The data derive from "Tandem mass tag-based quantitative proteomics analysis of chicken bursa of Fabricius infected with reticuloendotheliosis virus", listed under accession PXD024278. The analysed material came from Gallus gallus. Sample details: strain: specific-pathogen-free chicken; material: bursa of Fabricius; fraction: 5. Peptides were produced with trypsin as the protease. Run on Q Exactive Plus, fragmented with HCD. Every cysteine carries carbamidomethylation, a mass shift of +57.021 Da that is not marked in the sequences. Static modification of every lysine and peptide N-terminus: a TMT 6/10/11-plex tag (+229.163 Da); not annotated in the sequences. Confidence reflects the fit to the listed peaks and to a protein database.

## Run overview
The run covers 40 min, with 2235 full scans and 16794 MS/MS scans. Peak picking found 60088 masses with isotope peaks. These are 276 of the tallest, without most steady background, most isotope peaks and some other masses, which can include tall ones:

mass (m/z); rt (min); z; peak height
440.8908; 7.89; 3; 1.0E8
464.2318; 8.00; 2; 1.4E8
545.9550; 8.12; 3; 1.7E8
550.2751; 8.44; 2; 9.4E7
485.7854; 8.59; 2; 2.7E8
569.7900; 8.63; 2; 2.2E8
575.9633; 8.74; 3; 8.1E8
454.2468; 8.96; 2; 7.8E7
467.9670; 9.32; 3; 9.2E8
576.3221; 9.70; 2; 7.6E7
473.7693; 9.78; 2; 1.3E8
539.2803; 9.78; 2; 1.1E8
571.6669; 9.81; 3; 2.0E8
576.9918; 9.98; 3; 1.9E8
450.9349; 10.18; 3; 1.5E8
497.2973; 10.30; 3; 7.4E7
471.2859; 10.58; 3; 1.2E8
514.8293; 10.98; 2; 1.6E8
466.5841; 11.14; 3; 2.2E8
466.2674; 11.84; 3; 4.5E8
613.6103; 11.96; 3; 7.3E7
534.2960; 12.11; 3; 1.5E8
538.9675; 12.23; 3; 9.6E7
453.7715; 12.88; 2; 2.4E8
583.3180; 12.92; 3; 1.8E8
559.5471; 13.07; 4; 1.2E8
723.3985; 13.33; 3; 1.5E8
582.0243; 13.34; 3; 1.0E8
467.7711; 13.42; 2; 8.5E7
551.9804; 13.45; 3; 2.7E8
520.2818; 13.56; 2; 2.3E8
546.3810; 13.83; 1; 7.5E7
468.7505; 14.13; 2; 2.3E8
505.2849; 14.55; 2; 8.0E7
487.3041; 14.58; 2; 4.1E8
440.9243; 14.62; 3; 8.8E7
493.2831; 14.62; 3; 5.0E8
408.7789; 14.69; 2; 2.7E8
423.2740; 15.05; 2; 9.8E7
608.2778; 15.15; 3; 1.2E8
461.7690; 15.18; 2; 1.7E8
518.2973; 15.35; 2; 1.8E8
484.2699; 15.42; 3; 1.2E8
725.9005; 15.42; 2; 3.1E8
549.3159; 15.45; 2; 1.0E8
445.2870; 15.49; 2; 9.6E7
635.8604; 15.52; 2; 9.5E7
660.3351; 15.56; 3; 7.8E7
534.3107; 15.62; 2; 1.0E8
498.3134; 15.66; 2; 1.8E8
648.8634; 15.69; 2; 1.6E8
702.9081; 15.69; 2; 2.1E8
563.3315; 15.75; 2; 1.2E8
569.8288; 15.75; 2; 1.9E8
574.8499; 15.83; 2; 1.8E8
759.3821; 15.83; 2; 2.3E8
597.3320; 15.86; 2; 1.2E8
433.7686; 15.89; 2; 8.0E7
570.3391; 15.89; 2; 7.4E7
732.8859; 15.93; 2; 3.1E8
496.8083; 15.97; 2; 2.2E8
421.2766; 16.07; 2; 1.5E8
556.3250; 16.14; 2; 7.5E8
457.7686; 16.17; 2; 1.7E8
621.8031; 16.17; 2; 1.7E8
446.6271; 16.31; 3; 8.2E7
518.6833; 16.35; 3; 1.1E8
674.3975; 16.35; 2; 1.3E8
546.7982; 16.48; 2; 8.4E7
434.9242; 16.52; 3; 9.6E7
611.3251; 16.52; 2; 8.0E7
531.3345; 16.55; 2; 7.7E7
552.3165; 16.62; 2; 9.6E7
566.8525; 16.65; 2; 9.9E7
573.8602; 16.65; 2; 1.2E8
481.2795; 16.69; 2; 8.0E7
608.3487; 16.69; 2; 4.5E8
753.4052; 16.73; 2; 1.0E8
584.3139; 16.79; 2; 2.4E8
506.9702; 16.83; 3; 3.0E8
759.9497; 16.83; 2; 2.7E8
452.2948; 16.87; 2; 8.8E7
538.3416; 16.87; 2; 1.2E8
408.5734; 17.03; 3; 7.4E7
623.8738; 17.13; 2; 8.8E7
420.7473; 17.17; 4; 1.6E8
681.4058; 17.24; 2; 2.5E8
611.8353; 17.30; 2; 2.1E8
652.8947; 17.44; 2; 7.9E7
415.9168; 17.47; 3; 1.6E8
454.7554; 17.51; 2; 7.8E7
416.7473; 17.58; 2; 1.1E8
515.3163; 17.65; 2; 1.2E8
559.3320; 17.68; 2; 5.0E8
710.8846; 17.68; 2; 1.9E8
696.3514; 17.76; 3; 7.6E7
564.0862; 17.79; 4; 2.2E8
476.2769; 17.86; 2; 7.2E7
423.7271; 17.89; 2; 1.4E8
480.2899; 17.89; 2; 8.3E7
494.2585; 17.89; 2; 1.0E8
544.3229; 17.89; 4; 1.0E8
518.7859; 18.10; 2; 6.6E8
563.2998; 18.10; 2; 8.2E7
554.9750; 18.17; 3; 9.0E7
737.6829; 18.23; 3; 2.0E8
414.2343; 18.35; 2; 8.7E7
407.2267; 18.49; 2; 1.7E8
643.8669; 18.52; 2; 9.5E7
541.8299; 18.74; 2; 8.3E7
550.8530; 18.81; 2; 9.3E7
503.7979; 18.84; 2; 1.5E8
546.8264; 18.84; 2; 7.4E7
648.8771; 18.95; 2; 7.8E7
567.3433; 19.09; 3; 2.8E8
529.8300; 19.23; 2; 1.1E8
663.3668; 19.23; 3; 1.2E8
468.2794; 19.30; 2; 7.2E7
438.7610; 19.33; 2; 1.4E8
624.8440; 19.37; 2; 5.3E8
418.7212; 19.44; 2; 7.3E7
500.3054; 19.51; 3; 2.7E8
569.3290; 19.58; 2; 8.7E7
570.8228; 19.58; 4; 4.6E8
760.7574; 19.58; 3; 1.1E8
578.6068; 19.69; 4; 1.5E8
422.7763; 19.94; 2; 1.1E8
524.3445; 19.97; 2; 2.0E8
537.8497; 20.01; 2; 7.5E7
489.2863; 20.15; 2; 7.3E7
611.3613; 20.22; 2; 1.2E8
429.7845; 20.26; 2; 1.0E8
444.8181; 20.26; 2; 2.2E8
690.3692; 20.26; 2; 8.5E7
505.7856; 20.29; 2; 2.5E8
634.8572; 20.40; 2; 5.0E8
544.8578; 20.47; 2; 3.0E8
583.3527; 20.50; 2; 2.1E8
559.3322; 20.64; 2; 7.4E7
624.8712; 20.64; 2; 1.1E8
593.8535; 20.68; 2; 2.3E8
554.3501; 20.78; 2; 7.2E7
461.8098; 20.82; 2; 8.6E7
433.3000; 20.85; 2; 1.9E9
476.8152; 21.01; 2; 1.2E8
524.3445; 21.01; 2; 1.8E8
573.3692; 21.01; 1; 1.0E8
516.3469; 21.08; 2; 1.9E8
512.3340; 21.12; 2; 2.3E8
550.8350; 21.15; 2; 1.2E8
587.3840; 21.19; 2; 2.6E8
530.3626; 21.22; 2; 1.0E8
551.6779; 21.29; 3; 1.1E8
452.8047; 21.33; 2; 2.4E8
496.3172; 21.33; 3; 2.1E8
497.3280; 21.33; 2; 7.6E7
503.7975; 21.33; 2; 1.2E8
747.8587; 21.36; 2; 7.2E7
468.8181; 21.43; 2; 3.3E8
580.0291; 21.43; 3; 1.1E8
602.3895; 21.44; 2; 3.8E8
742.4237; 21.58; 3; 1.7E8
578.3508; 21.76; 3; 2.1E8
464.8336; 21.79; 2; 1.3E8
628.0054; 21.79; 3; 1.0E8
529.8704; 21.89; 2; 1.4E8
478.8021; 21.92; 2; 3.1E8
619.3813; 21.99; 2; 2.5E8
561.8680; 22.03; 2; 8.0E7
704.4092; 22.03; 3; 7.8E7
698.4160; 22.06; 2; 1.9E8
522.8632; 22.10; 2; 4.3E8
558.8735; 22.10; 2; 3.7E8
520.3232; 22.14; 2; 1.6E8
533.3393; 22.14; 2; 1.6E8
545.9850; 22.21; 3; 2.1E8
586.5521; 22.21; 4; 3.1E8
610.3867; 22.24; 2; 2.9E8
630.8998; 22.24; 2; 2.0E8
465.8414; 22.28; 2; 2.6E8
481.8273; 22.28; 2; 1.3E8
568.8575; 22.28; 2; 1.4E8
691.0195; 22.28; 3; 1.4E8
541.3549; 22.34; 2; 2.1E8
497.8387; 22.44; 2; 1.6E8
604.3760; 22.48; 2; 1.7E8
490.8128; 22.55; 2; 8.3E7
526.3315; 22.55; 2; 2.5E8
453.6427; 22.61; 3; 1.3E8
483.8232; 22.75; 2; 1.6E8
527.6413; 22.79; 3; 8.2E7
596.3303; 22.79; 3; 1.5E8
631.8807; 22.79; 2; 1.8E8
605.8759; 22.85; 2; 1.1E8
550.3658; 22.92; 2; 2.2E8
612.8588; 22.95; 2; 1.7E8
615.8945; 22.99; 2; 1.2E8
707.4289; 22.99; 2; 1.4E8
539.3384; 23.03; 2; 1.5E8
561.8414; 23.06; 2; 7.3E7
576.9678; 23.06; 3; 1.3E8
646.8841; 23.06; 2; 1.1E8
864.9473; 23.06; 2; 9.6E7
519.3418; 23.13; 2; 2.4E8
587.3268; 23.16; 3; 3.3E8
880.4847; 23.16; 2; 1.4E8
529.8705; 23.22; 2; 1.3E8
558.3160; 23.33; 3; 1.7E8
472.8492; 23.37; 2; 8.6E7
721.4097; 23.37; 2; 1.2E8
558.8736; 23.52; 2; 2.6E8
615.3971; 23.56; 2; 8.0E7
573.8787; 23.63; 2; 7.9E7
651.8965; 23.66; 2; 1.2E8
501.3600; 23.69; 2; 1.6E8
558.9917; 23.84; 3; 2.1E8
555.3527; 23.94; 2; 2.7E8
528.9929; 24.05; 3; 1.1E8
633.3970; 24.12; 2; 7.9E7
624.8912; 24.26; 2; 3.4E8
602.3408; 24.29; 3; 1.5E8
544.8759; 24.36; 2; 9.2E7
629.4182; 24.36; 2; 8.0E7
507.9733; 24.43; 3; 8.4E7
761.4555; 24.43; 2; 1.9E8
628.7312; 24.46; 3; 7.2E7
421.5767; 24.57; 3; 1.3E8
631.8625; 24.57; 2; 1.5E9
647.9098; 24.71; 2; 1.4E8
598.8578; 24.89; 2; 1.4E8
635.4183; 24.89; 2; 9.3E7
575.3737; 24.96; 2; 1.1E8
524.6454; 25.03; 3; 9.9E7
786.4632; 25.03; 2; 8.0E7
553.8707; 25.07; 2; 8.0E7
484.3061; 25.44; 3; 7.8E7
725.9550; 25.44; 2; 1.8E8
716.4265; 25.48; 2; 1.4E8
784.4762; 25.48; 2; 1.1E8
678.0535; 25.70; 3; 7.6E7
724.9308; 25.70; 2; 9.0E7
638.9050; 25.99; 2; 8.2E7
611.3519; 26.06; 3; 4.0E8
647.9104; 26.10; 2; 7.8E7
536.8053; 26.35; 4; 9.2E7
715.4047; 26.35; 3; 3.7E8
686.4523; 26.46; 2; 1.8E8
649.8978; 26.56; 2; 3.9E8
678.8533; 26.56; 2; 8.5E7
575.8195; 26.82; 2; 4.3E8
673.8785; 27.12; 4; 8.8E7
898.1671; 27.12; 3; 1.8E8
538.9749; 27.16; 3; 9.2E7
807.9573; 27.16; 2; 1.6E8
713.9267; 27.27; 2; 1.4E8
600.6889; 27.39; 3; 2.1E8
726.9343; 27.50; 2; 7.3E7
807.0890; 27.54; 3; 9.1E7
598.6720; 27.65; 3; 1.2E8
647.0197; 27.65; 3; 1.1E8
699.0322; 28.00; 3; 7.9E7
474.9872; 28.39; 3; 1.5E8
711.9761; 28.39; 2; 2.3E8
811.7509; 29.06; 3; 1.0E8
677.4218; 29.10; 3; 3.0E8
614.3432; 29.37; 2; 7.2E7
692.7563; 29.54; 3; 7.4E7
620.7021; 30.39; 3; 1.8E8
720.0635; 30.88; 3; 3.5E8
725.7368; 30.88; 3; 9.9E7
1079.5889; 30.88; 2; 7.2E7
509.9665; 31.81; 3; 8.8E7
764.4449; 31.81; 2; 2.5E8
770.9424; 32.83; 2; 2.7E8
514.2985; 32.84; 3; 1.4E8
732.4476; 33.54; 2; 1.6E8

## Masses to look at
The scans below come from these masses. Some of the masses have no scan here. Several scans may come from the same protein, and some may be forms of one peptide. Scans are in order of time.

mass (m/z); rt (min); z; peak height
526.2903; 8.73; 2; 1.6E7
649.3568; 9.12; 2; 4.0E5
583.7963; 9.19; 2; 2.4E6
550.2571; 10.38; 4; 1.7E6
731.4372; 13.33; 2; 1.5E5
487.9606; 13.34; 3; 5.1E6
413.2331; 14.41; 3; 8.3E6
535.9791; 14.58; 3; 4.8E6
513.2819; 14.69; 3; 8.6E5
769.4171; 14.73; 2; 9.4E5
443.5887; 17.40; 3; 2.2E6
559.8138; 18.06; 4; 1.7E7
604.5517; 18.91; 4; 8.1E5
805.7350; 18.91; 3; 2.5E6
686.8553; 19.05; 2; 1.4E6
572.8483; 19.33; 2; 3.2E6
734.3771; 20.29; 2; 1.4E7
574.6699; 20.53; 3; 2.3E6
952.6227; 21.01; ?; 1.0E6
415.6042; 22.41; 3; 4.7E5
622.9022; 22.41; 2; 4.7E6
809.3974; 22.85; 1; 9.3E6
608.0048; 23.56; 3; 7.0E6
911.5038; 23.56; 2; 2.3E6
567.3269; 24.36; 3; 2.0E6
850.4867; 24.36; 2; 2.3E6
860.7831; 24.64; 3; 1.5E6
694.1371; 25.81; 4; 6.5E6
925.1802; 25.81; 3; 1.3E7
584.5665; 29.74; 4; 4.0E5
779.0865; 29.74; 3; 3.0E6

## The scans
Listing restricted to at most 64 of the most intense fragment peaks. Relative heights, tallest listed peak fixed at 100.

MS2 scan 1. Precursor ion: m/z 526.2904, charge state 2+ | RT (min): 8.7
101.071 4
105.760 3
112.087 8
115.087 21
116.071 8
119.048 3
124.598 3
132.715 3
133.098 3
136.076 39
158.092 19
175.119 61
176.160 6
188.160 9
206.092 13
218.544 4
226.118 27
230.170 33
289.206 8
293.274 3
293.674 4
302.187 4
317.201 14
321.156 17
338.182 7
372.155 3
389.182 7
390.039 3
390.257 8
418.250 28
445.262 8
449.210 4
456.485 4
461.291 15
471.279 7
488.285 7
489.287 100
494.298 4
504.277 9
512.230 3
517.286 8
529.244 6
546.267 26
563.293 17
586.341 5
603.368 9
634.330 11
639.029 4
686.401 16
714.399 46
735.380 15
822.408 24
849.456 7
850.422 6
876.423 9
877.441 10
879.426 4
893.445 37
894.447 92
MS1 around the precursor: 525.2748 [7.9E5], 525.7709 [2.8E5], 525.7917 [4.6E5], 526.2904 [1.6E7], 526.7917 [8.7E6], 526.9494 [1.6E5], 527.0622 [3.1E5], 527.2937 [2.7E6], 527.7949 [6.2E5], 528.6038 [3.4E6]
Annotated peaks:
ion	m/z
y(1) +R	175.119
y(2) +Y	338.182
y(4) +PQ	563.293
y(5) +A	634.330
y(6) +T	735.380
b(1) +S	317.201
b(2) +T	418.250
b(3) +A	489.287
b(4) +P	586.341
b(5) +Q	714.399
y(1)-NH3	158.092
y(2)-NH3	321.156
y(3)-NH3	449.210
y(4)-NH3	546.267
b(3)-H2O	471.279
a(1)	289.206
a(2)	390.257
a(3)	461.291
a(5)	686.401
precursor-H2O^2	517.286
int(PQ)	226.118
int(PQY)	389.182
immonium Q	101.071
immonium R-NH3	112.087
immonium Y	136.076
cleaved tag	230.170
Top candidate: STAPQYR
Reliability: confident, 99%

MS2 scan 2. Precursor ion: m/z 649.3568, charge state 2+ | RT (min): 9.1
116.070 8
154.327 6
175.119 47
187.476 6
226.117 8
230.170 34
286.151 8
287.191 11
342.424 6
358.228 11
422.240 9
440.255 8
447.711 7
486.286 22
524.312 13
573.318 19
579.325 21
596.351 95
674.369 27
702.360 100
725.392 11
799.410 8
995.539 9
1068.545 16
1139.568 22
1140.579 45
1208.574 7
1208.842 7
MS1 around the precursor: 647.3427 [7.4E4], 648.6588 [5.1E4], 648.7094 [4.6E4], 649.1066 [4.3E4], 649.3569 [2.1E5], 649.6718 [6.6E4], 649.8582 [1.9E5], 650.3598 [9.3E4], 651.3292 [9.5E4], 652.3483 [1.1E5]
Annotated peaks:
ion	m/z
y(1) +R	175.119
y(5)	596.351
y(6) +E	725.392
b(1) +G	287.191
b(2) +A	358.228
b(3) +Q	486.286
b(4) +S	573.318
b(5) +E	702.360
b(6) +P	799.410
b(8) +PV	995.539
y(2)-NH3	286.151
y(5)-NH3	579.325
a(5)	674.369
int(PPVQ)	422.240
cleaved tag	230.170
Top candidate: GAQSEPPVQR
Reliability: confident, 99%

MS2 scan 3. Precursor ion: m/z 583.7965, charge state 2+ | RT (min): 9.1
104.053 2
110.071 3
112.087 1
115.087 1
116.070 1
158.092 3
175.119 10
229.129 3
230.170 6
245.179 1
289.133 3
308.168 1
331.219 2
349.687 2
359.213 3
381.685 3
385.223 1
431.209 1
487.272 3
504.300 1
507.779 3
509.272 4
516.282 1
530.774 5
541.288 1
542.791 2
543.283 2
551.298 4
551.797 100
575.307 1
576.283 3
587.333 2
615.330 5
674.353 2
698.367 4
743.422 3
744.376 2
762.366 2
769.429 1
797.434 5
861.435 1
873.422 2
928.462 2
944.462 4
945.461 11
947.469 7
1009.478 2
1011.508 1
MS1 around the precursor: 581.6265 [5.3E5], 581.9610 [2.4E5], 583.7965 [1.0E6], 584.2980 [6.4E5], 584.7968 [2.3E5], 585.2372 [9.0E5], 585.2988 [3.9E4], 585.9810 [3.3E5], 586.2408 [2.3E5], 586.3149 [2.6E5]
Annotated peaks:
ion	m/z
y(1) +R	175.119
b(1) +E	359.213
b(2) +Q	487.272
b(3) +Q	615.330
b(4) +M[Oxidation]	762.366
b(5) +V	861.435
y(1)-NH3	158.092
y(2)-NH3	289.133
b(4)-CH4SO	698.367
b(5)-CH4SO	797.434
a(1)	331.219
a(3)	587.333
precursor-CH4SO^2	551.797
immonium M	104.053
immonium R-NH3	112.087
cleaved tag	230.170
Top candidate: EQQM[Oxidation]VMR
Reliability: confident, 99%

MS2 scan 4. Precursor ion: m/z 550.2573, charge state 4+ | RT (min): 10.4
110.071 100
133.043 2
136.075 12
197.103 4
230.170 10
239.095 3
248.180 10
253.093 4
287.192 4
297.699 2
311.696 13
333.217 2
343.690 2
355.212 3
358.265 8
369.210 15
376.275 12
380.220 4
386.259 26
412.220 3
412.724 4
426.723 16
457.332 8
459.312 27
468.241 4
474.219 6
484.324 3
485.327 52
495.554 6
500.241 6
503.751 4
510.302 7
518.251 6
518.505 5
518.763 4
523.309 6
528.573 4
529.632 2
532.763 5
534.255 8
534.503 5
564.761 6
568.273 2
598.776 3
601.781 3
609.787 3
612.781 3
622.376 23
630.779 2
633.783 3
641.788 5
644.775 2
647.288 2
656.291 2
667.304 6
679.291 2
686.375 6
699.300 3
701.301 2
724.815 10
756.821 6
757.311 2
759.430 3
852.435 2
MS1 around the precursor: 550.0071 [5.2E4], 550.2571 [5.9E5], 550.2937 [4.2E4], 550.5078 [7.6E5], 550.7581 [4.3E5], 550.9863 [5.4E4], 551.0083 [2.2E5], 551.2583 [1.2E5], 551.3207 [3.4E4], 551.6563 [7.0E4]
Annotated peaks:
ion	m/z
y(1) +K	376.275
y(2) +M[Oxidation]	523.309
y(3) +Y	686.375
y(3)^2	343.690
y(4)^2 +H	412.220
b(1) +G	287.192
b(2) +V	386.259
b(3) +V	485.327
b(4)^2 +H	311.696
b(5)^2 +D	369.210
b(6) +D	852.435
b(6)^2	426.723
b(7)^2 +M[Oxidation]	500.241
b(8)^2 +E	564.761
b(9)^2 +C	644.775
b(11)^2 +SH	756.821
y(2)-CH4SO	459.312
y(3)-CH4SO	622.376
y(4)-CH4SO	759.430
y(4)-CH4SO^2	380.220
b(10)-H2O^2	679.291
a(2)	358.265
a(3)	457.332
precursor-CH4SO^4	534.255
int(HD)	253.093
immonium H	110.071
immonium C(cam)	133.043
immonium Y	136.075
cleaved tag	230.170
precursor-CH4SO^4 iso1	534.503
Top candidate: GVVHDDM[Oxidation]ECSHYM[Oxidation]K
Reliability: confident, 99%

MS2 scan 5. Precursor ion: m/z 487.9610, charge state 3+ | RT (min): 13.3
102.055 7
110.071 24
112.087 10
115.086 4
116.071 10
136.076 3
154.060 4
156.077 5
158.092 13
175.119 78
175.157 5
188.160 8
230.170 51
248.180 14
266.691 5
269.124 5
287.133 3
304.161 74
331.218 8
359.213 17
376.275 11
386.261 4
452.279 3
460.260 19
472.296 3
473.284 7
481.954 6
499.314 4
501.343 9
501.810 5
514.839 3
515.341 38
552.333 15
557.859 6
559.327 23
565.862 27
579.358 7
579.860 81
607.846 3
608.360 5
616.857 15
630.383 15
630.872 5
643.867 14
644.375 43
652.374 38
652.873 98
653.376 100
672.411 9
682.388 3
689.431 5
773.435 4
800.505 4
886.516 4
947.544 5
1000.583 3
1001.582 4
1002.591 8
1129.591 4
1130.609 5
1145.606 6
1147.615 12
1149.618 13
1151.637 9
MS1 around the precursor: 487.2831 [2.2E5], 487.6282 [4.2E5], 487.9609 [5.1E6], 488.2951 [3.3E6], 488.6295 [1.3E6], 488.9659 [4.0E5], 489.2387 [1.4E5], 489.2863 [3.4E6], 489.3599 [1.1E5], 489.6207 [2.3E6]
Annotated peaks:
ion	m/z
y(1) +R	175.119
y(2) +E	304.161
y(5)^2 +LKE	452.279
y(6)^2 +V	501.810
y(7)^2 +T	552.333
b(1) +E	359.213
b(2) +T	460.260
b(3) +V	559.327
b(4) +L	672.411
b(5)^2 +K	515.341
b(6)^2 +E	579.860
b(7)^2 +E	644.375
y(1)-NH3	158.092
y(2)-NH3	287.133
y(4)-NH3	773.435
y(5)-NH3	886.516
a(1)	331.218
precursor-H2O^3	481.954
immonium E	102.055
immonium R-NH3	112.087
cleaved tag	230.170
Top candidate: ETVLKEER
Reliability: confident, 99%

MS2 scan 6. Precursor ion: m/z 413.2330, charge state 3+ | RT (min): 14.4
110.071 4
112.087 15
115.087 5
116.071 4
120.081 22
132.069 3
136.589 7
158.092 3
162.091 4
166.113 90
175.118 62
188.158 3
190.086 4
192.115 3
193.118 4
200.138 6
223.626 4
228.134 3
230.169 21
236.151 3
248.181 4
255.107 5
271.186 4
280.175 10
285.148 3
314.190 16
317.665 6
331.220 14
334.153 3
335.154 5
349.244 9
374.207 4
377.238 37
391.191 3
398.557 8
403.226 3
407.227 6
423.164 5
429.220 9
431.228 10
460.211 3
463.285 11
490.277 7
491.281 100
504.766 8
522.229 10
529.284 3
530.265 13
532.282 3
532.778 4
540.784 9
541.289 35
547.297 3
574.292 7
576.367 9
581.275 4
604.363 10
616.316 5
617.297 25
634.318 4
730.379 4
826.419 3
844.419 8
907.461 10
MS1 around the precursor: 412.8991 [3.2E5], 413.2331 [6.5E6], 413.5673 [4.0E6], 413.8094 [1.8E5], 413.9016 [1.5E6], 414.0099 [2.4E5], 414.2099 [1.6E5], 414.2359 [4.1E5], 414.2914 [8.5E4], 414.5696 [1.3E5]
Annotated peaks:
ion	m/z
y(1) +R	175.118
y(2) +R	331.220
y(2)^2	166.113
y(3)^2 +D	223.626
y(4) +T	547.297
y(5) +S	634.318
y(5)^2	317.665
y(6)^2 +I	374.207
y(7)^2 +N	431.228
b(1) +F	377.238
b(2) +N	491.281
b(3) +I	604.363
b(6) +STD	907.461
b(7)^2 +R	532.282
y(1)-NH3	158.092
y(2)-NH3	314.190
y(3)-NH3	429.220
y(4)-H2O	529.284
y(4)-NH3	530.265
y(5)-H2O	616.316
y(5)-NH3	617.297
y(6)-NH3	730.379
y(7)-NH3	844.419
a(1)	349.244
a(2)	463.285
a(3)	576.367
precursor-H2O^3	407.227
int(NI-CO)	200.138
int(NI)	228.134
int(STDR)	460.211
immonium R-NH3	112.087
immonium F	120.081
cleaved tag	230.169
Top candidate: FNISTDRR
Reliability: confident, 99%

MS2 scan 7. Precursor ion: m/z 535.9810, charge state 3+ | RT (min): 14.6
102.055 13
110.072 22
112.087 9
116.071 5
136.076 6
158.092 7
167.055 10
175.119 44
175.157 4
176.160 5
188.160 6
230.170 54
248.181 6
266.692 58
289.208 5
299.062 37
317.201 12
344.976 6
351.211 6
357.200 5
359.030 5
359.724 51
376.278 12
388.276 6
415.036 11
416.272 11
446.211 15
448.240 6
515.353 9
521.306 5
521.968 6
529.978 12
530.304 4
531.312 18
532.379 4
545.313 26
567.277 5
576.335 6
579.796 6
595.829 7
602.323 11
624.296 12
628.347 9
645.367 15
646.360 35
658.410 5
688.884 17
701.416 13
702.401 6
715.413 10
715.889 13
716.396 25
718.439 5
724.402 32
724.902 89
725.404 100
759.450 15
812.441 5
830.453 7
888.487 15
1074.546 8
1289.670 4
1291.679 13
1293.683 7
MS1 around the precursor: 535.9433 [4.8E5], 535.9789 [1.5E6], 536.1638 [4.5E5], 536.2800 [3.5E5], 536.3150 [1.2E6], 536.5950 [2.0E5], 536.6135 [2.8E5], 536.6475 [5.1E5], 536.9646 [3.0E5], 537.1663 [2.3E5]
Annotated peaks:
ion	m/z
y(1) +R	175.119
y(2) +K	532.379
y(2)^2	266.692
y(4) +GE	718.439
y(4)^2	359.724
y(7)^2 +TLE	531.312
y(8)^2 +E	595.829
y(9)^2 +V	645.367
b(1) +S	317.201
b(2) +V	416.272
b(3) +E	545.313
b(4) +T	646.360
b(5) +L	759.450
b(6) +E	888.487
b(8) +GE	1074.546
y(1)-NH3	158.092
y(2)-NH3	515.353
y(4)-NH3	701.416
y(4)-NH3^2	351.211
y(5)-NH3	830.453
b(4)-H2O	628.347
a(1)	289.208
a(2)	388.276
precursor-H2O^3	529.978
precursor-NH3^3	530.304
immonium E	102.055
immonium R-NH3	112.087
cleaved tag	230.170
Top candidate: SVETLEGEKR
Reliability: confident, 99%

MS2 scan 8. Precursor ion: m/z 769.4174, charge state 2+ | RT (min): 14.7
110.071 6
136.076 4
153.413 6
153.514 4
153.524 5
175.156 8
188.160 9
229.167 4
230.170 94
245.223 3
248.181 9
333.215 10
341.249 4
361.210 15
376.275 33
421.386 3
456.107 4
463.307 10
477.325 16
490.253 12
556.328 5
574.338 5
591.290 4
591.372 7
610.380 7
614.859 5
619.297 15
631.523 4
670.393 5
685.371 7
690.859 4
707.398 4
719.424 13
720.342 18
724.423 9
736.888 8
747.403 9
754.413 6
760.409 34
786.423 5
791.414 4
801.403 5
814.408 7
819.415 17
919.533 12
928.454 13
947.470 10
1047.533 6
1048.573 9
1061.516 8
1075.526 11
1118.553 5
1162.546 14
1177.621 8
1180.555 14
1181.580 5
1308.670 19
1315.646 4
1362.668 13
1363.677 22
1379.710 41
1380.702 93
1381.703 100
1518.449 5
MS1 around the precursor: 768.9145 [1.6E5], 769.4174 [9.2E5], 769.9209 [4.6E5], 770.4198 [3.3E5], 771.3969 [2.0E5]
Annotated peaks:
ion	m/z
y(1) +K	376.275
y(2) +T	477.325
y(3) +N	591.372
y(4) +Q	719.424
y(6) +TV	919.533
y(7) +E	1048.573
y(8) +E	1177.621
b(1) +M	361.210
b(2) +E	490.253
b(3) +E	619.297
b(4) +T	720.342
b(5) +V	819.415
b(6) +Q	947.470
b(7) +N	1061.516
b(8) +T	1162.546
y(3)-NH3	574.338
b(5)-H2O	801.403
a(1)	333.215
a(3)	591.290
a(5)	791.414
precursor-H2O^2	760.409
cleaved tag	230.170
Top candidate: MEETVQNTK
Reliability: confident, 99%

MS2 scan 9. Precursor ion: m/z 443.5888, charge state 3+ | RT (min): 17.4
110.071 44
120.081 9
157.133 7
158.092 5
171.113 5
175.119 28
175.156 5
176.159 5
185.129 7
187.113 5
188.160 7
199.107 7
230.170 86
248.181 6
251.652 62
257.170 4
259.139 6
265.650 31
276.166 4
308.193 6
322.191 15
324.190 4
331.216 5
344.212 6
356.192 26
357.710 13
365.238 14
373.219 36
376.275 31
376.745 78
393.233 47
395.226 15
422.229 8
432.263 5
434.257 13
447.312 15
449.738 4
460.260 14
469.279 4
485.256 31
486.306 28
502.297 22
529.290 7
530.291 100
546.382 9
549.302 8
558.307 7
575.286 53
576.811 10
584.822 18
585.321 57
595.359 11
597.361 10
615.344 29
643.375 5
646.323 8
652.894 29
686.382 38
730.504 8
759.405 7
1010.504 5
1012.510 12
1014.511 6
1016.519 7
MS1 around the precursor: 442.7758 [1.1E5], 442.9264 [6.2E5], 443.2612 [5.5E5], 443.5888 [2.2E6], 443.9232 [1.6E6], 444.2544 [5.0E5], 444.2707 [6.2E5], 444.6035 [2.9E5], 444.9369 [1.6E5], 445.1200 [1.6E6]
Annotated peaks:
ion	m/z
y(1) +R	175.119
y(2) +T	276.166
y(3) +P	373.219
y(3)^2	187.113
y(4) +L	486.306
y(5) +E	615.344
y(6) +A	686.382
b(1) +Y	393.233
b(2) +H	530.291
b(2)^2	265.650
b(3) +L	643.375
b(3)^2	322.191
b(4)^2 +A	357.710
b(5)^2 +E	422.229
y(1)-NH3	158.092
y(2)-NH3	259.139
y(3)-NH3	356.192
y(4)-NH3	469.279
a(1)	365.238
a(2)	502.297
int(LA-CO)	157.133
int(PT-CO)	171.113
int(LA)	185.129
int(PT)	199.107
immonium H	110.071
cleaved tag	230.170
Top candidate: YHLAELPTR
Reliability: confident, 99%

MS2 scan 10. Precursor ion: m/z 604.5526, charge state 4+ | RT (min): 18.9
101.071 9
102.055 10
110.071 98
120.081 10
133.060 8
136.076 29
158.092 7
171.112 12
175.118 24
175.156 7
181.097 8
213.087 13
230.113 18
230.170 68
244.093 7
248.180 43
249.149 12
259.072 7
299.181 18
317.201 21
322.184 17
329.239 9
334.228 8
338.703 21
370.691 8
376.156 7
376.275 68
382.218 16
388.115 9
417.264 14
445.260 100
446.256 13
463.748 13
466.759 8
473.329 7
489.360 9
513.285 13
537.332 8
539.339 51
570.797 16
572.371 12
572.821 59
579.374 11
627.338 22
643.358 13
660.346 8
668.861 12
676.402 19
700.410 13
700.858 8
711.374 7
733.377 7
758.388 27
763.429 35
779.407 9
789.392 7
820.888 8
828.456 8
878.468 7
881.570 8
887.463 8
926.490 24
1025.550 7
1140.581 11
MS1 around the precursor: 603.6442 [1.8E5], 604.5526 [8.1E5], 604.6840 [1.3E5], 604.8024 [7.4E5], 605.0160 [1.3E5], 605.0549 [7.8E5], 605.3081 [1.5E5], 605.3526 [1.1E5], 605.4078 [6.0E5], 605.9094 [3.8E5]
Annotated peaks:
ion	m/z
y(1) +K	376.275
y(2) +Y	539.339
y(3) +H	676.402
y(3)^2	338.703
y(4) +S	763.429
y(4)^2	382.218
y(5) +Y	926.490
y(5)^2	463.748
y(6) +V	1025.550
y(6)^2	513.285
y(7) +D	1140.581
y(7)^2	570.797
y(8)^2 +L	627.338
y(9)^2 +M[Oxidation]	700.858
b(1) +S	317.201
b(2) +Q	445.260
b(4) +PT	643.358
b(5) +D	758.388
y(9)-CH4SO^2	668.861
y(11)-NH3^2	820.888
a(2)	417.264
int(DQ)	244.093
int(M[Oxidation]LD)	376.156
immonium Q	101.071
immonium E	102.055
immonium H	110.071
immonium Y	136.076
cleaved tag	230.170
Top candidate: SQPTDQEM[Oxidation]LDVYSHYK
Reliability: confident, 99%

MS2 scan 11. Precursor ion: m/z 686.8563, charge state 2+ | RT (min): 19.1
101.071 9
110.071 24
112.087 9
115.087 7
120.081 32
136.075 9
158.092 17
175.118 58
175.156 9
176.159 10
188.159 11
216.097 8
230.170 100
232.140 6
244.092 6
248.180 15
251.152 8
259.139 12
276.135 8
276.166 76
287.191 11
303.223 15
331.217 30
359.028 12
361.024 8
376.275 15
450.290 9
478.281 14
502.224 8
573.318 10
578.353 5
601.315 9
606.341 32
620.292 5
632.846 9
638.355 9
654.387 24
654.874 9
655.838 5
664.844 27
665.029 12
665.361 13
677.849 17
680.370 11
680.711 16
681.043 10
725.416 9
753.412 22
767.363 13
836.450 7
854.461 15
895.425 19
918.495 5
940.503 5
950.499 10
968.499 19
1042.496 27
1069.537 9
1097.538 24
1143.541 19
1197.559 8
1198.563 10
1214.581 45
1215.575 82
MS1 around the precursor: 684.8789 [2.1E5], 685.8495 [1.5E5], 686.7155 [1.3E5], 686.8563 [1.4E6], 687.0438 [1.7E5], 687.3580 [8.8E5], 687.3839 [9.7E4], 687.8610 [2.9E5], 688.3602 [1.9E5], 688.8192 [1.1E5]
Annotated peaks:
ion	m/z
y(1) +R	175.118
y(2) +T	276.166
y(5) +TNE	620.292
y(6) +F	767.363
y(7) +Q	895.425
y(8) +F	1042.496
b(1) +T	331.217
b(2) +F	478.281
b(3) +Q	606.341
b(4) +F	753.412
b(5) +T	854.461
b(6) +N	968.499
b(7) +E	1097.538
y(1)-NH3	158.092
y(2)-NH3	259.139
y(4)-NH3	502.224
b(5)-H2O	836.450
b(6)-H2O	950.499
a(1)	303.223
a(2)	450.290
a(3)	578.353
a(4)	725.416
a(6)	940.503
precursor-H2O^2	677.849
int(TN)	216.097
int(NE)	244.092
int(FQ)	276.135
immonium Q	101.071
immonium R-NH3	112.087
immonium F	120.081
cleaved tag	230.170
Top candidate: TFQFTNETR
Reliability: confident, 99%

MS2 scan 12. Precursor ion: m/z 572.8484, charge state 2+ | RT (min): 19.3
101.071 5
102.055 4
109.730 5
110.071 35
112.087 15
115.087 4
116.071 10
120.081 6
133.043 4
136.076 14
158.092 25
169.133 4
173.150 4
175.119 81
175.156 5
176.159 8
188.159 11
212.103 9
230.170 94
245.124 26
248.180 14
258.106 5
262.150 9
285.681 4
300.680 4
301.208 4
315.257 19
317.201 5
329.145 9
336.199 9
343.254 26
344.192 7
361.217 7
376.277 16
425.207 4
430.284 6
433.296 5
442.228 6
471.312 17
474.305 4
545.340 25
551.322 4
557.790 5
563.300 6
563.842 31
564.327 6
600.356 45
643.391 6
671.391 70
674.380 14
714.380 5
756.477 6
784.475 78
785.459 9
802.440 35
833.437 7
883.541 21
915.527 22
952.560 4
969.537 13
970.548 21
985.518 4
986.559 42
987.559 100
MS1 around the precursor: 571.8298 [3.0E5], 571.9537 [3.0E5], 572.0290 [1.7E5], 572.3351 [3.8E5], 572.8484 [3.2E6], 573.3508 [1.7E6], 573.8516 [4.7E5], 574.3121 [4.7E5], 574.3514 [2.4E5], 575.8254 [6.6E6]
Annotated peaks:
ion	m/z
y(1) +R	175.119
y(2) +S	262.150
y(3) +V	361.217
y(4) +L	474.305
y(5) +A	545.340
y(6) +E	674.380
y(7) +Q	802.440
b(1) +L	343.254
b(2) +Q	471.312
b(3) +E	600.356
b(4) +A	671.391
b(5) +L	784.475
b(6) +V	883.541
y(1)-NH3	158.092
y(2)-NH3	245.124
y(3)-NH3	344.192
b(7)-H2O	952.560
a(1)	315.257
a(5)	756.477
precursor-H2O^2	563.842
int(QE)	258.106
int(QEA)	329.145
int(QEAL)	442.228
immonium Q	101.071
immonium E	102.055
immonium R-NH3	112.087
cleaved tag	230.170
Top candidate: LQEALVSR
Reliability: confident, 99%

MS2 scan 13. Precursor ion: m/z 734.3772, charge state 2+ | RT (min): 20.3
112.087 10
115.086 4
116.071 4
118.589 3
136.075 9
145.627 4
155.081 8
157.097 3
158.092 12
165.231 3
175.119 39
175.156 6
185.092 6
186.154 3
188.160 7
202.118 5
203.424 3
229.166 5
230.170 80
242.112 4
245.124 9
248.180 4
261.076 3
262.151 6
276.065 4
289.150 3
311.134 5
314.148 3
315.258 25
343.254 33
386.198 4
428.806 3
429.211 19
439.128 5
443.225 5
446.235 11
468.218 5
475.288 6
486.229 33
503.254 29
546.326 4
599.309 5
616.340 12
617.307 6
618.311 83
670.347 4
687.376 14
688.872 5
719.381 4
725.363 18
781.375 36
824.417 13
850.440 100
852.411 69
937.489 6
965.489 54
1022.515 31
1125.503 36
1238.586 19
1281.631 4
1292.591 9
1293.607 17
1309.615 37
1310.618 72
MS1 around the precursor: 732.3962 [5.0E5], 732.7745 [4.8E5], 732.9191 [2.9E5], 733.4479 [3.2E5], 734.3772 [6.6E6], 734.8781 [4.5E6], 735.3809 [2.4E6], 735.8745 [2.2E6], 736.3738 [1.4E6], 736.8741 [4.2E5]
Annotated peaks: none
Top candidate: unknown

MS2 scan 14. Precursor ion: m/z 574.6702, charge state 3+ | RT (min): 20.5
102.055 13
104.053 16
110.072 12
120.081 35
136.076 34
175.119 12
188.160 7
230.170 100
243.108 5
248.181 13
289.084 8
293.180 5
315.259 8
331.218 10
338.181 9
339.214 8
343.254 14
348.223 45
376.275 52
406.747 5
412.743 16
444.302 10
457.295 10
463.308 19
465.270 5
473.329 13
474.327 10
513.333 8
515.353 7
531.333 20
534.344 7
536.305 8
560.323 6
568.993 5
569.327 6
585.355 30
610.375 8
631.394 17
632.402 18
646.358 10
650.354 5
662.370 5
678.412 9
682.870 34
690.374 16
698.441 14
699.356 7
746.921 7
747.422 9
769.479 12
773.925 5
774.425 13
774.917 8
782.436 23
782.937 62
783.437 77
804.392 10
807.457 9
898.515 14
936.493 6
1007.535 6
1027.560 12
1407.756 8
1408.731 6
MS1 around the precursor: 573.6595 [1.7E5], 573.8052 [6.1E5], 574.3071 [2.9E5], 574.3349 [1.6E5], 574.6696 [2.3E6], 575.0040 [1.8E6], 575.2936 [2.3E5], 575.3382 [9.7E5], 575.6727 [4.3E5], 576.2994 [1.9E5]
Annotated peaks:
ion	m/z
y(1) +K	376.275
y(3)^2 +YR	348.223
y(4)^2 +E	412.743
y(7)^2 +LAE	569.327
y(9)^2 +NQ	690.374
b(1) +L	343.254
b(2) +N	457.295
b(3) +Q	585.355
b(4) +L	698.441
b(5) +A	769.479
b(6) +E	898.515
b(7) +E	1027.560
y(2)-NH3	515.353
y(3)-NH3	678.412
y(4)-NH3	807.457
y(5)-NH3	936.493
y(6)-NH3	1007.535
y(7)-H2O^2	560.323
a(1)	315.259
precursor-NH3^3	568.993
immonium E	102.055
immonium Y	136.076
cleaved tag	230.170
Top candidate: LNQLAEEYRK
Reliability: confident, 99%

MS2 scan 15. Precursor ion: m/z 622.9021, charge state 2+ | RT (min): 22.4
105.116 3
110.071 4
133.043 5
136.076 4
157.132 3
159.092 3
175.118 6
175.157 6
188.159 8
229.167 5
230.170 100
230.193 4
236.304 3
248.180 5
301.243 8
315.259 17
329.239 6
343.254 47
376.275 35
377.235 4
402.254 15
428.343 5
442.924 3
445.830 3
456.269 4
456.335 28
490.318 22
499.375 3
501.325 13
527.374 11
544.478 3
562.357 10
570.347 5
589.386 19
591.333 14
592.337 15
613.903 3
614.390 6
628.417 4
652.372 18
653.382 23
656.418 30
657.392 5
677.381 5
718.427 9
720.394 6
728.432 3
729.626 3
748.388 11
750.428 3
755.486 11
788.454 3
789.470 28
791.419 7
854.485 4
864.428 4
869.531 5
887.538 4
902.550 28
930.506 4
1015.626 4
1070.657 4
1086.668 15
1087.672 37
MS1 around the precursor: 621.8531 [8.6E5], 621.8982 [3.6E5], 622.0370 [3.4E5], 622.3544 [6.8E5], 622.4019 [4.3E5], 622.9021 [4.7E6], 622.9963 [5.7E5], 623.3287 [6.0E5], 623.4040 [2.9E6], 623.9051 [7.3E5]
Annotated peaks:
ion	m/z
y(1) +K	376.275
y(2) +N	490.318
y(3) +V	589.386
y(4) +E	718.427
y(5) +A	789.470
y(6) +I	902.550
b(1) +L	343.254
b(2) +I	456.335
b(3) +A	527.374
b(4) +E	656.418
b(5) +V	755.486
b(6) +N	869.531
a(1)	315.259
a(2)	428.343
a(3)	499.375
precursor-NH3^2	614.390
cleaved tag	230.170
Top candidate: LIAEVNK
Reliability: confident, 99%

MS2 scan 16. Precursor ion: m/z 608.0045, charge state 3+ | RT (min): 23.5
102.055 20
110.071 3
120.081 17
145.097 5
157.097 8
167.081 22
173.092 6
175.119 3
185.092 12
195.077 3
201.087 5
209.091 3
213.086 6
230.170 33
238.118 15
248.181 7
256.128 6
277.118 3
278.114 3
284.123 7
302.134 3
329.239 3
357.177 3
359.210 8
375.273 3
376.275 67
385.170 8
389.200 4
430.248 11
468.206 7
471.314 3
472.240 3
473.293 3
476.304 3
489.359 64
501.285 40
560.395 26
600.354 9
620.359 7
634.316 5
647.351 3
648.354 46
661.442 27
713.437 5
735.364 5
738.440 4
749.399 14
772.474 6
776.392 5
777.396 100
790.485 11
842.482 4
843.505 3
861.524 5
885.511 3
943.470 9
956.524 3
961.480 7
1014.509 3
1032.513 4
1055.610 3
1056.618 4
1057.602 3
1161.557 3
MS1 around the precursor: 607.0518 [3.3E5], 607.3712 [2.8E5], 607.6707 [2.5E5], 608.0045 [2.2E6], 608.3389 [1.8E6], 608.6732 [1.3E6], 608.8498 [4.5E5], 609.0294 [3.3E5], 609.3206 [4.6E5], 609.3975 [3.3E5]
Annotated peaks:
ion	m/z
y(1) +K	376.275
y(2) +L	489.359
y(3) +A	560.395
y(4) +T	661.442
y(5) +E	790.485
y(6) +A	861.524
b(1) +E	359.210
b(2) +A	430.248
b(3) +A	501.285
b(4) +F	648.354
b(5) +E	777.396
b(7) +PS	961.480
b(8) +A	1032.513
b(9) +E	1161.557
y(5)-H2O	772.474
y(6)-H2O	843.505
b(7)-H2O	943.470
b(8)-H2O	1014.509
a(3)	473.293
a(4)	620.359
a(5)	749.399
int(TA-CO)	145.097
int(PS-CO)	157.097
int(PS-H2O)	167.081
int(TA)	173.092
int(PS)	185.092
int(AE)	201.087
int(PSA-H2O)	238.118
int(PSA)	256.128
int(FE)	277.118
int(AET-H2O)	284.123
int(AET)	302.134
int(EPSA)	385.170
immonium E	102.055
immonium F	120.081
cleaved tag	230.170
Top candidate: EAAFEPSAETALK
Reliability: confident, 99%

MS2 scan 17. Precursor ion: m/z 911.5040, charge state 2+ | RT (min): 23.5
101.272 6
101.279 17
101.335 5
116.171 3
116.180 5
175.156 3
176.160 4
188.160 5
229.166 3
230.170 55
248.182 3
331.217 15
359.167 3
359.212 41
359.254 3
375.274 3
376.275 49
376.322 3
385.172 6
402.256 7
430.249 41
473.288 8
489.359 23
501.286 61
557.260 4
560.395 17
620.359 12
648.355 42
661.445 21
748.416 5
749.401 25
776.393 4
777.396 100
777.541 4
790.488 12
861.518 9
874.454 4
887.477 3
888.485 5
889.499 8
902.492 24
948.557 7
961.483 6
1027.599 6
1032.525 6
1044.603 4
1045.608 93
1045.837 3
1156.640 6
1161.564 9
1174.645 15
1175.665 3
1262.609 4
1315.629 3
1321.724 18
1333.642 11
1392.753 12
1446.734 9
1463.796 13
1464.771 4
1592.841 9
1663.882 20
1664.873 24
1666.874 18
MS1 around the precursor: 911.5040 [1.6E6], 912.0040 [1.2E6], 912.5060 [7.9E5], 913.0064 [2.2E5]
The same neutral mass as scan 16, in a different charge state and at about the same time. The peaks in common include that scan's b(8), b(9), y(1), y(2), y(3), y(4), y(5) and y(6).
Annotated peaks:
ion	m/z
y(1) +K	376.275
y(2) +L	489.359
y(3) +A	560.395
y(4) +T	661.445
y(5) +E	790.488
y(6) +A	861.518
y(7) +S	948.557
y(8) +P	1045.608
y(9) +E	1174.645
y(10) +F	1321.724
y(11) +A	1392.753
y(12) +A	1463.796
b(1) +E	359.212
b(2) +A	430.249
b(3) +A	501.286
b(4) +F	648.355
b(5) +E	777.396
b(6) +P	874.454
b(7) +S	961.483
b(8) +A	1032.525
b(9) +E	1161.564
b(10) +T	1262.609
b(11) +A	1333.642
b(12) +L	1446.734
y(1)-NH3	359.254
y(8)-H2O	1027.599
y(9)-H2O	1156.640
b(11)-H2O	1315.629
a(1)	331.217
a(2)	402.256
a(3)	473.288
a(4)	620.359
a(5)	749.401
precursor-H2O^2	902.492
int(EPSA)	385.172
int(PSAETA)	557.260
cleaved tag	230.170
Top candidate: EAAFEPSAETALK
Reliability: confident, 99%

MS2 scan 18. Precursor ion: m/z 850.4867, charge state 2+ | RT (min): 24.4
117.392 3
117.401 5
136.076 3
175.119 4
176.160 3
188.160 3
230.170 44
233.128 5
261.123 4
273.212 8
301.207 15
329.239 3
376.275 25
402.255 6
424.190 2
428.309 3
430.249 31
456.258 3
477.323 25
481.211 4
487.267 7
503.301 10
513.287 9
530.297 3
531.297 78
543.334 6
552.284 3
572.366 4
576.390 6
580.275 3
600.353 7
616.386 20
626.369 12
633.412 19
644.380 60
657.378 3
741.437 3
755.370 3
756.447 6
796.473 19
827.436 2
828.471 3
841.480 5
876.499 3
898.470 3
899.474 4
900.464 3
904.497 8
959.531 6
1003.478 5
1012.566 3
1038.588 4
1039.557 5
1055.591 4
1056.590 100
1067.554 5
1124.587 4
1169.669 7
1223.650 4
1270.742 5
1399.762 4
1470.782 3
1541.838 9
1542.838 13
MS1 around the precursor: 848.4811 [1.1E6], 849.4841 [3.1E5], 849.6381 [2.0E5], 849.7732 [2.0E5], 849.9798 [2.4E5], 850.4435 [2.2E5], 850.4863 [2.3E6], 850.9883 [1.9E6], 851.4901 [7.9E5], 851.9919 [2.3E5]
Annotated peaks:
ion	m/z
y(1) +K	376.275
y(2) +T	477.323
y(3) +V	576.390
y(4) +G	633.412
y(5) +Y	796.473
y(6) +Y	959.531
y(7) +P	1056.590
y(8) +I	1169.669
y(10) +ET	1399.762
b(1) +A	301.207
b(2) +E	430.249
b(3) +T	531.297
b(4) +I	644.380
b(5) +P	741.437
b(6) +Y	904.497
b(7) +Y	1067.554
b(8) +G	1124.587
b(9) +V	1223.650
y(4)-NH3	616.386
y(7)-H2O	1038.588
y(7)-NH3	1039.557
b(3)-H2O	513.287
b(4)-H2O	626.369
a(1)	273.212
a(2)	402.255
a(3)	503.301
a(6)	876.499
precursor-H2O^2	841.480
int(PY-CO)	233.128
int(PY)	261.123
int(PYYG)	481.211
int(PYYGV)	580.275
immonium Y	136.076
cleaved tag	230.170
Top candidate: AETIPYYGVTK
Reliability: confident, 99%

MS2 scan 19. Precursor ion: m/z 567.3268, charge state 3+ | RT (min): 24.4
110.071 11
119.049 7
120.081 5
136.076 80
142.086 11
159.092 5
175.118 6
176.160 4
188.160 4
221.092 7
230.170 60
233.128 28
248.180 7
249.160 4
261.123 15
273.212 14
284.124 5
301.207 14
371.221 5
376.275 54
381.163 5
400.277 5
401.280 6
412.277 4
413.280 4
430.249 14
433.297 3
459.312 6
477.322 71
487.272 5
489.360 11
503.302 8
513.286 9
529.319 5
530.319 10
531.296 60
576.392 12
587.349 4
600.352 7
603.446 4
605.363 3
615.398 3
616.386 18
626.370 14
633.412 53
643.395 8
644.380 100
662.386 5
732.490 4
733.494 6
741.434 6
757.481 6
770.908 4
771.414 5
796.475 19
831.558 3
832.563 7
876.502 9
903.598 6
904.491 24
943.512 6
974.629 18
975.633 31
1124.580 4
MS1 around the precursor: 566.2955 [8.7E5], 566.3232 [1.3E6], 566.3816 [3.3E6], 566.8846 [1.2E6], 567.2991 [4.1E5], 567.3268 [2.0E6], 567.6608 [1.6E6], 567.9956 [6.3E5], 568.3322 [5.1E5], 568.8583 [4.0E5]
Same neutral mass as scan 18, at another charge and at about the same time. Recurring here: scan 18's b(5), b(6), b(8), y(1), y(2), y(3), y(4) and y(5).
Annotated peaks:
ion	m/z
y(1) +K	376.275
y(2) +T	477.322
y(3) +V	576.392
y(4) +G	633.412
y(5) +Y	796.475
b(1) +A	301.207
b(2) +E	430.249
b(3) +T	531.296
b(4) +I	644.380
b(5) +P	741.434
b(6) +Y	904.491
b(8) +YG	1124.580
y(2)-H2O	459.312
y(4)-H2O	615.398
y(4)-NH3	616.386
b(3)-H2O	513.286
b(4)-H2O	626.370
a(1)	273.212
a(3)	503.302
a(6)	876.502
int(YG)	221.092
int(PY-CO)	233.128
int(PY)	261.123
immonium Y	136.076
cleaved tag	230.170
Top candidate: AETIPYYGVTK
Reliability: confident, 99%

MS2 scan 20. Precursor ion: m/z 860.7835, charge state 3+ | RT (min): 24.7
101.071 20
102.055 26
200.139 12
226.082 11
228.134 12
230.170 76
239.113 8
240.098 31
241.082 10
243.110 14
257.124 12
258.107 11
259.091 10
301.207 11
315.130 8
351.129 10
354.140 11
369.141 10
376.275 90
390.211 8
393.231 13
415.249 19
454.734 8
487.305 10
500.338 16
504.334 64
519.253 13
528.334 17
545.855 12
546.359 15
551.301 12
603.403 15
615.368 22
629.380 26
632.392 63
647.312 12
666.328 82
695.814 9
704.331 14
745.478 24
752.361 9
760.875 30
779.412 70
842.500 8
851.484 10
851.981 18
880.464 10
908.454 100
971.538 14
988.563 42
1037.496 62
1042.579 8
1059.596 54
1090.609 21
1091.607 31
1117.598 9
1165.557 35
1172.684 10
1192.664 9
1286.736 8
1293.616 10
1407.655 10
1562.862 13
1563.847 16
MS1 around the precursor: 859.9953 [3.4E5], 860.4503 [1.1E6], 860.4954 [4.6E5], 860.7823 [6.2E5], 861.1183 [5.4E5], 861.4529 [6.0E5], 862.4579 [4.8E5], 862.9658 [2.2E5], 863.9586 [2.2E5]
Annotated peaks:
ion	m/z
y(1) +K	376.275
y(2) +Q	504.334
y(3) +Q	632.392
y(4) +L	745.478
y(6) +EN	988.563
y(7) +A	1059.596
y(8) +L	1172.684
y(9) +N	1286.736
b(1) +Y	393.231
b(3) +SA	551.301
b(4) +D	666.328
b(5) +L	779.412
b(6) +E	908.454
b(7) +E	1037.496
b(8) +Q	1165.557
b(9) +Q	1293.616
b(10) +N	1407.655
y(2)-NH3	487.305
y(3)-NH3	615.368
y(5)-NH3	842.500
y(6)-NH3	971.538
y(7)-NH3	1042.579
a(6)	880.464
int(NL-CO)	200.139
int(NL)	228.134
int(EQ-H2O)	240.098
int(EE-H2O)	241.082
int(QN)	243.110
int(QQ)	257.124
int(EQ)	258.107
int(EE)	259.091
int(AEN)	315.130
immonium Q	101.071
immonium E	102.055
cleaved tag	230.170
Top candidate: YSADLEEQQNLAENLQQK picked at isotope +1
Reliability: confident, 99%

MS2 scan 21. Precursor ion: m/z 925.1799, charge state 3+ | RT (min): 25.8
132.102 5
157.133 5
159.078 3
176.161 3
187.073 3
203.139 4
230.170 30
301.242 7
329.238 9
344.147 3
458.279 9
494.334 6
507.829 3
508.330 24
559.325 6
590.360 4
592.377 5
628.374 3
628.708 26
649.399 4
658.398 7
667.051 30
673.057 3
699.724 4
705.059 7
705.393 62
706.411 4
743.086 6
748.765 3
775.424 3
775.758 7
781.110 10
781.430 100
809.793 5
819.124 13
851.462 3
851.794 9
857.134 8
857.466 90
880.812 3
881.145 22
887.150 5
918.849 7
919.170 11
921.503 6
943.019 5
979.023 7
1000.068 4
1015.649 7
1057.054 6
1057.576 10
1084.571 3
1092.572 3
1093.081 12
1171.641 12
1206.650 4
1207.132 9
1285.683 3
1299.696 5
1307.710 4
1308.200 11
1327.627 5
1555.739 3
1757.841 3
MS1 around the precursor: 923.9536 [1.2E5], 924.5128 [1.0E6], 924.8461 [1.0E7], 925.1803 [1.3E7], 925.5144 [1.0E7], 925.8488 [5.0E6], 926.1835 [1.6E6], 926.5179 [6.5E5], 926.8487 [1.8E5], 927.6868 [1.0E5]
Annotated peaks:
ion	m/z
y(1) +I	132.102
y(2) +A	203.139
y(14)	1757.841
b(1) +V	329.238
b(2) +E	458.279
b(3) +T	559.325
b(4) +V	658.398
b(5) +K	1015.649
b(5)^2	508.330
b(7)^2 +PA	592.377
b(8)^2 +N	649.399
b(9)^2 +N	706.411
b(12)^2 +KDD	1000.068
b(13)^2 +D	1057.576
b(15)^2 +ID	1171.641
b(17)^2 +ID	1285.683
a(1)	301.242
precursor-H2O^3	918.849
precursor-NH3^3	919.170
cleaved tag	230.170
Top candidate: VETVKPANNKDDDIDIDAI picked at isotope +1
Reliability: confident, 99%

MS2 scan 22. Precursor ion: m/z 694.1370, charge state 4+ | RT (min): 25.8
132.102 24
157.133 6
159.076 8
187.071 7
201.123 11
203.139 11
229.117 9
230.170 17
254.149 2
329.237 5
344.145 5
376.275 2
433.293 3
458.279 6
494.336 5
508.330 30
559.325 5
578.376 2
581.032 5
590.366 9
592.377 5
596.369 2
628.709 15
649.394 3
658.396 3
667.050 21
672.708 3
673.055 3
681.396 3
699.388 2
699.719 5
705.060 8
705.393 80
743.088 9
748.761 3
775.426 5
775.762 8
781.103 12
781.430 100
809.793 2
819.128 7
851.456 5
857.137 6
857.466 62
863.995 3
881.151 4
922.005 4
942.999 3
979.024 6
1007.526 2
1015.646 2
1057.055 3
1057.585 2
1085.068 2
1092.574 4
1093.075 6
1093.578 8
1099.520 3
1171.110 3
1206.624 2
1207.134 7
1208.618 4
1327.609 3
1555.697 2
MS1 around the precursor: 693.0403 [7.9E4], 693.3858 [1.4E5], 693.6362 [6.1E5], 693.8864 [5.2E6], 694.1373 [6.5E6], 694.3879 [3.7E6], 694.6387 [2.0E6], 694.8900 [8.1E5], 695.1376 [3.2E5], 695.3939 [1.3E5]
Annotated peaks:
ion	m/z
y(1) +I	132.102
y(2) +A	203.139
b(1) +V	329.237
b(2) +E	458.279
b(3) +T	559.325
b(4) +V	658.396
b(5) +K	1015.646
b(5)^2	508.330
b(7)^2 +PA	592.377
b(8)^2 +N	649.394
b(10)^3 +NK	590.366
b(11)^3 +D	628.709
b(12)^3 +D	667.050
b(13)^2 +D	1057.585
b(13)^3	705.393
b(14)^3 +I	743.088
b(15)^3 +D	781.430
b(16)^3 +I	819.128
b(17)^3 +D	857.466
b(18)^3 +A	881.151
int(DA-CO)	159.076
int(DA)	187.071
int(TV)	201.123
int(DI)	229.117
int(DDI)	344.145
cleaved tag	230.170
Top candidate: VETVKPANNKDDDIDIDAI picked at isotope +1
Reliability: confident, 99%

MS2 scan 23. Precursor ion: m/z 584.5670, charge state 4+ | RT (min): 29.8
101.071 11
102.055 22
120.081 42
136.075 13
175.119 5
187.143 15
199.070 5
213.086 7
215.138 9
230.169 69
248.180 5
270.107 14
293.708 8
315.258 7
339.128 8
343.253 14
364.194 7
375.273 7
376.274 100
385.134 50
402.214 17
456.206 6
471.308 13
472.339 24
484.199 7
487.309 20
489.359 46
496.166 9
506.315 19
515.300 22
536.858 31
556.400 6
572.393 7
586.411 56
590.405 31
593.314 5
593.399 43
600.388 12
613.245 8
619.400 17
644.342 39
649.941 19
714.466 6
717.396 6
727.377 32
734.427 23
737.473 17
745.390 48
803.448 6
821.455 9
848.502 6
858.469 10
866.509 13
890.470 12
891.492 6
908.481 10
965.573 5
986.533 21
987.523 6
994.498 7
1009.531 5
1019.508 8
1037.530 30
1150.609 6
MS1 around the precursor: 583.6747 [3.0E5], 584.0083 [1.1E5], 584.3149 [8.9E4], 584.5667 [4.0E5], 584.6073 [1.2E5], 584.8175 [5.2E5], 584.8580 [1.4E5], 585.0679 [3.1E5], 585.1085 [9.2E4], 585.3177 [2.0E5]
Annotated peaks:
ion	m/z
y(1) +K	376.274
y(2) +I	489.359
y(3) +T	590.405
y(4) +F	737.473
y(5) +E	866.509
y(6) +V	965.573
b(2) +GD	402.214
b(3) +L	515.300
b(4) +E	644.342
b(5) +T	745.390
b(6) +L	858.469
b(7) +Q	986.533
y(3)-H2O	572.393
y(5)-H2O	848.502
b(5)-H2O	727.377
a(3)	487.309
a(5)	717.396
int(TL-CO)	187.143
int(TL)	215.138
int(PGD)	270.107
int(PGDD)	385.134
int(PGDDV)	484.199
int(PGDDVE)	613.245
immonium Q	101.071
immonium E	102.055
immonium F	120.081
cleaved tag	230.169
Top candidate: GDLETLQPGDDVEFTIK
Reliability: confident, 99%

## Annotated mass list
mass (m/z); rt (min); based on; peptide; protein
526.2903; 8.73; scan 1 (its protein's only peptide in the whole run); STAPQYR; PICALML (rests on one peptide)
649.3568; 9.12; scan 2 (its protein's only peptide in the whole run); GAQSEPPVQR; CD99 (rests on one peptide)
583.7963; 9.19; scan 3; EQQM[Oxidation]VMR; SEC61A2
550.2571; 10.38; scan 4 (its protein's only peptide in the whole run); GVVHDDM[Oxidation]ECSHYM[Oxidation]K; METAP2 (rests on one peptide)
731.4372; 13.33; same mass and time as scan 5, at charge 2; ETVLKEER; GOLGB1
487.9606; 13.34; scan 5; ETVLKEER; GOLGB1
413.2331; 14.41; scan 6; FNISTDRR; CSDE1
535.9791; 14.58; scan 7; SVETLEGEKR; GOLGB1
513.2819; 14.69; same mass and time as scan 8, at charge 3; MEETVQNTK; GOLGB1
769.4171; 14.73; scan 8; MEETVQNTK; GOLGB1
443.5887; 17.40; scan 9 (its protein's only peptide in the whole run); YHLAELPTR; GDP-D-glucose phosphorylase 1 (A0A8V0WZD0) (rests on one peptide)
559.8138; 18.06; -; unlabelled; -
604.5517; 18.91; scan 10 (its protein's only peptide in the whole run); SQPTDQEM[Oxidation]LDVYSHYK; DBI (rests on one peptide)
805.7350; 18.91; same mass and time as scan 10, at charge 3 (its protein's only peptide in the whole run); SQPTDQEM[Oxidation]LDVYSHYK; DBI (rests on one peptide)
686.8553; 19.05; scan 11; TFQFTNETR; CSDE1
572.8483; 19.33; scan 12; LQEALVSR; GOLGB1
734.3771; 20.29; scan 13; unlabelled; -
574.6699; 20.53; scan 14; LNQLAEEYRK; GOLGB1
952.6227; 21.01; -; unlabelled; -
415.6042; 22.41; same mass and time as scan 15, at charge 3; LIAEVNK; GOLGB1
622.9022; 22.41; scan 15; LIAEVNK; GOLGB1
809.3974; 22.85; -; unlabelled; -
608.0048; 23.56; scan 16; EAAFEPSAETALK; GHITM
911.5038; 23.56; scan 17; EAAFEPSAETALK; GHITM
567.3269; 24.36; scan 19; AETIPYYGVTK; GHITM
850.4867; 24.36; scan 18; AETIPYYGVTK; GHITM
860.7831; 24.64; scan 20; YSADLEEQQNLAENLQQK picked at isotope +1; GOLGB1
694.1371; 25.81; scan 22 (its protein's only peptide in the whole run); VETVKPANNKDDDIDIDAI picked at isotope +1; EIF5 (rests on one peptide)
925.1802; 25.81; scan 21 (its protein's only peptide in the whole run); VETVKPANNKDDDIDIDAI picked at isotope +1; EIF5 (rests on one peptide)
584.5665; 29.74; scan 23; GDLETLQPGDDVEFTIK; CSDE1
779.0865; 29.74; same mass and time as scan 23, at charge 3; GDLETLQPGDDVEFTIK; CSDE1

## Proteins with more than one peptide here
- Scans 5, 7, 8, 12, 14, 15 and 20: 7 peptides of Golgin B1 (GOLGB1, A0A8V0XQ47). These scans cover residues 79-86, 670-679, 1112-1119, 1448-1454, 1765-1774, 1797-1805 and 2663-2680 of its 3176 residues.
- Scans 6, 11 and 23: 3 peptides of Cold shock domain-containing protein E1 (CSDE1, A0A8V0ZY56). These scans cover residues 218-234, 318-325 and 340-348 of its 796 residues.
- Scans 16, 17, 18 and 19: 2 peptides of Growth hormone inducible transmembrane protein (GHITM, A0A8V0Y8R9). These scans cover residues 64-76 and 302-312 of its 346 residues.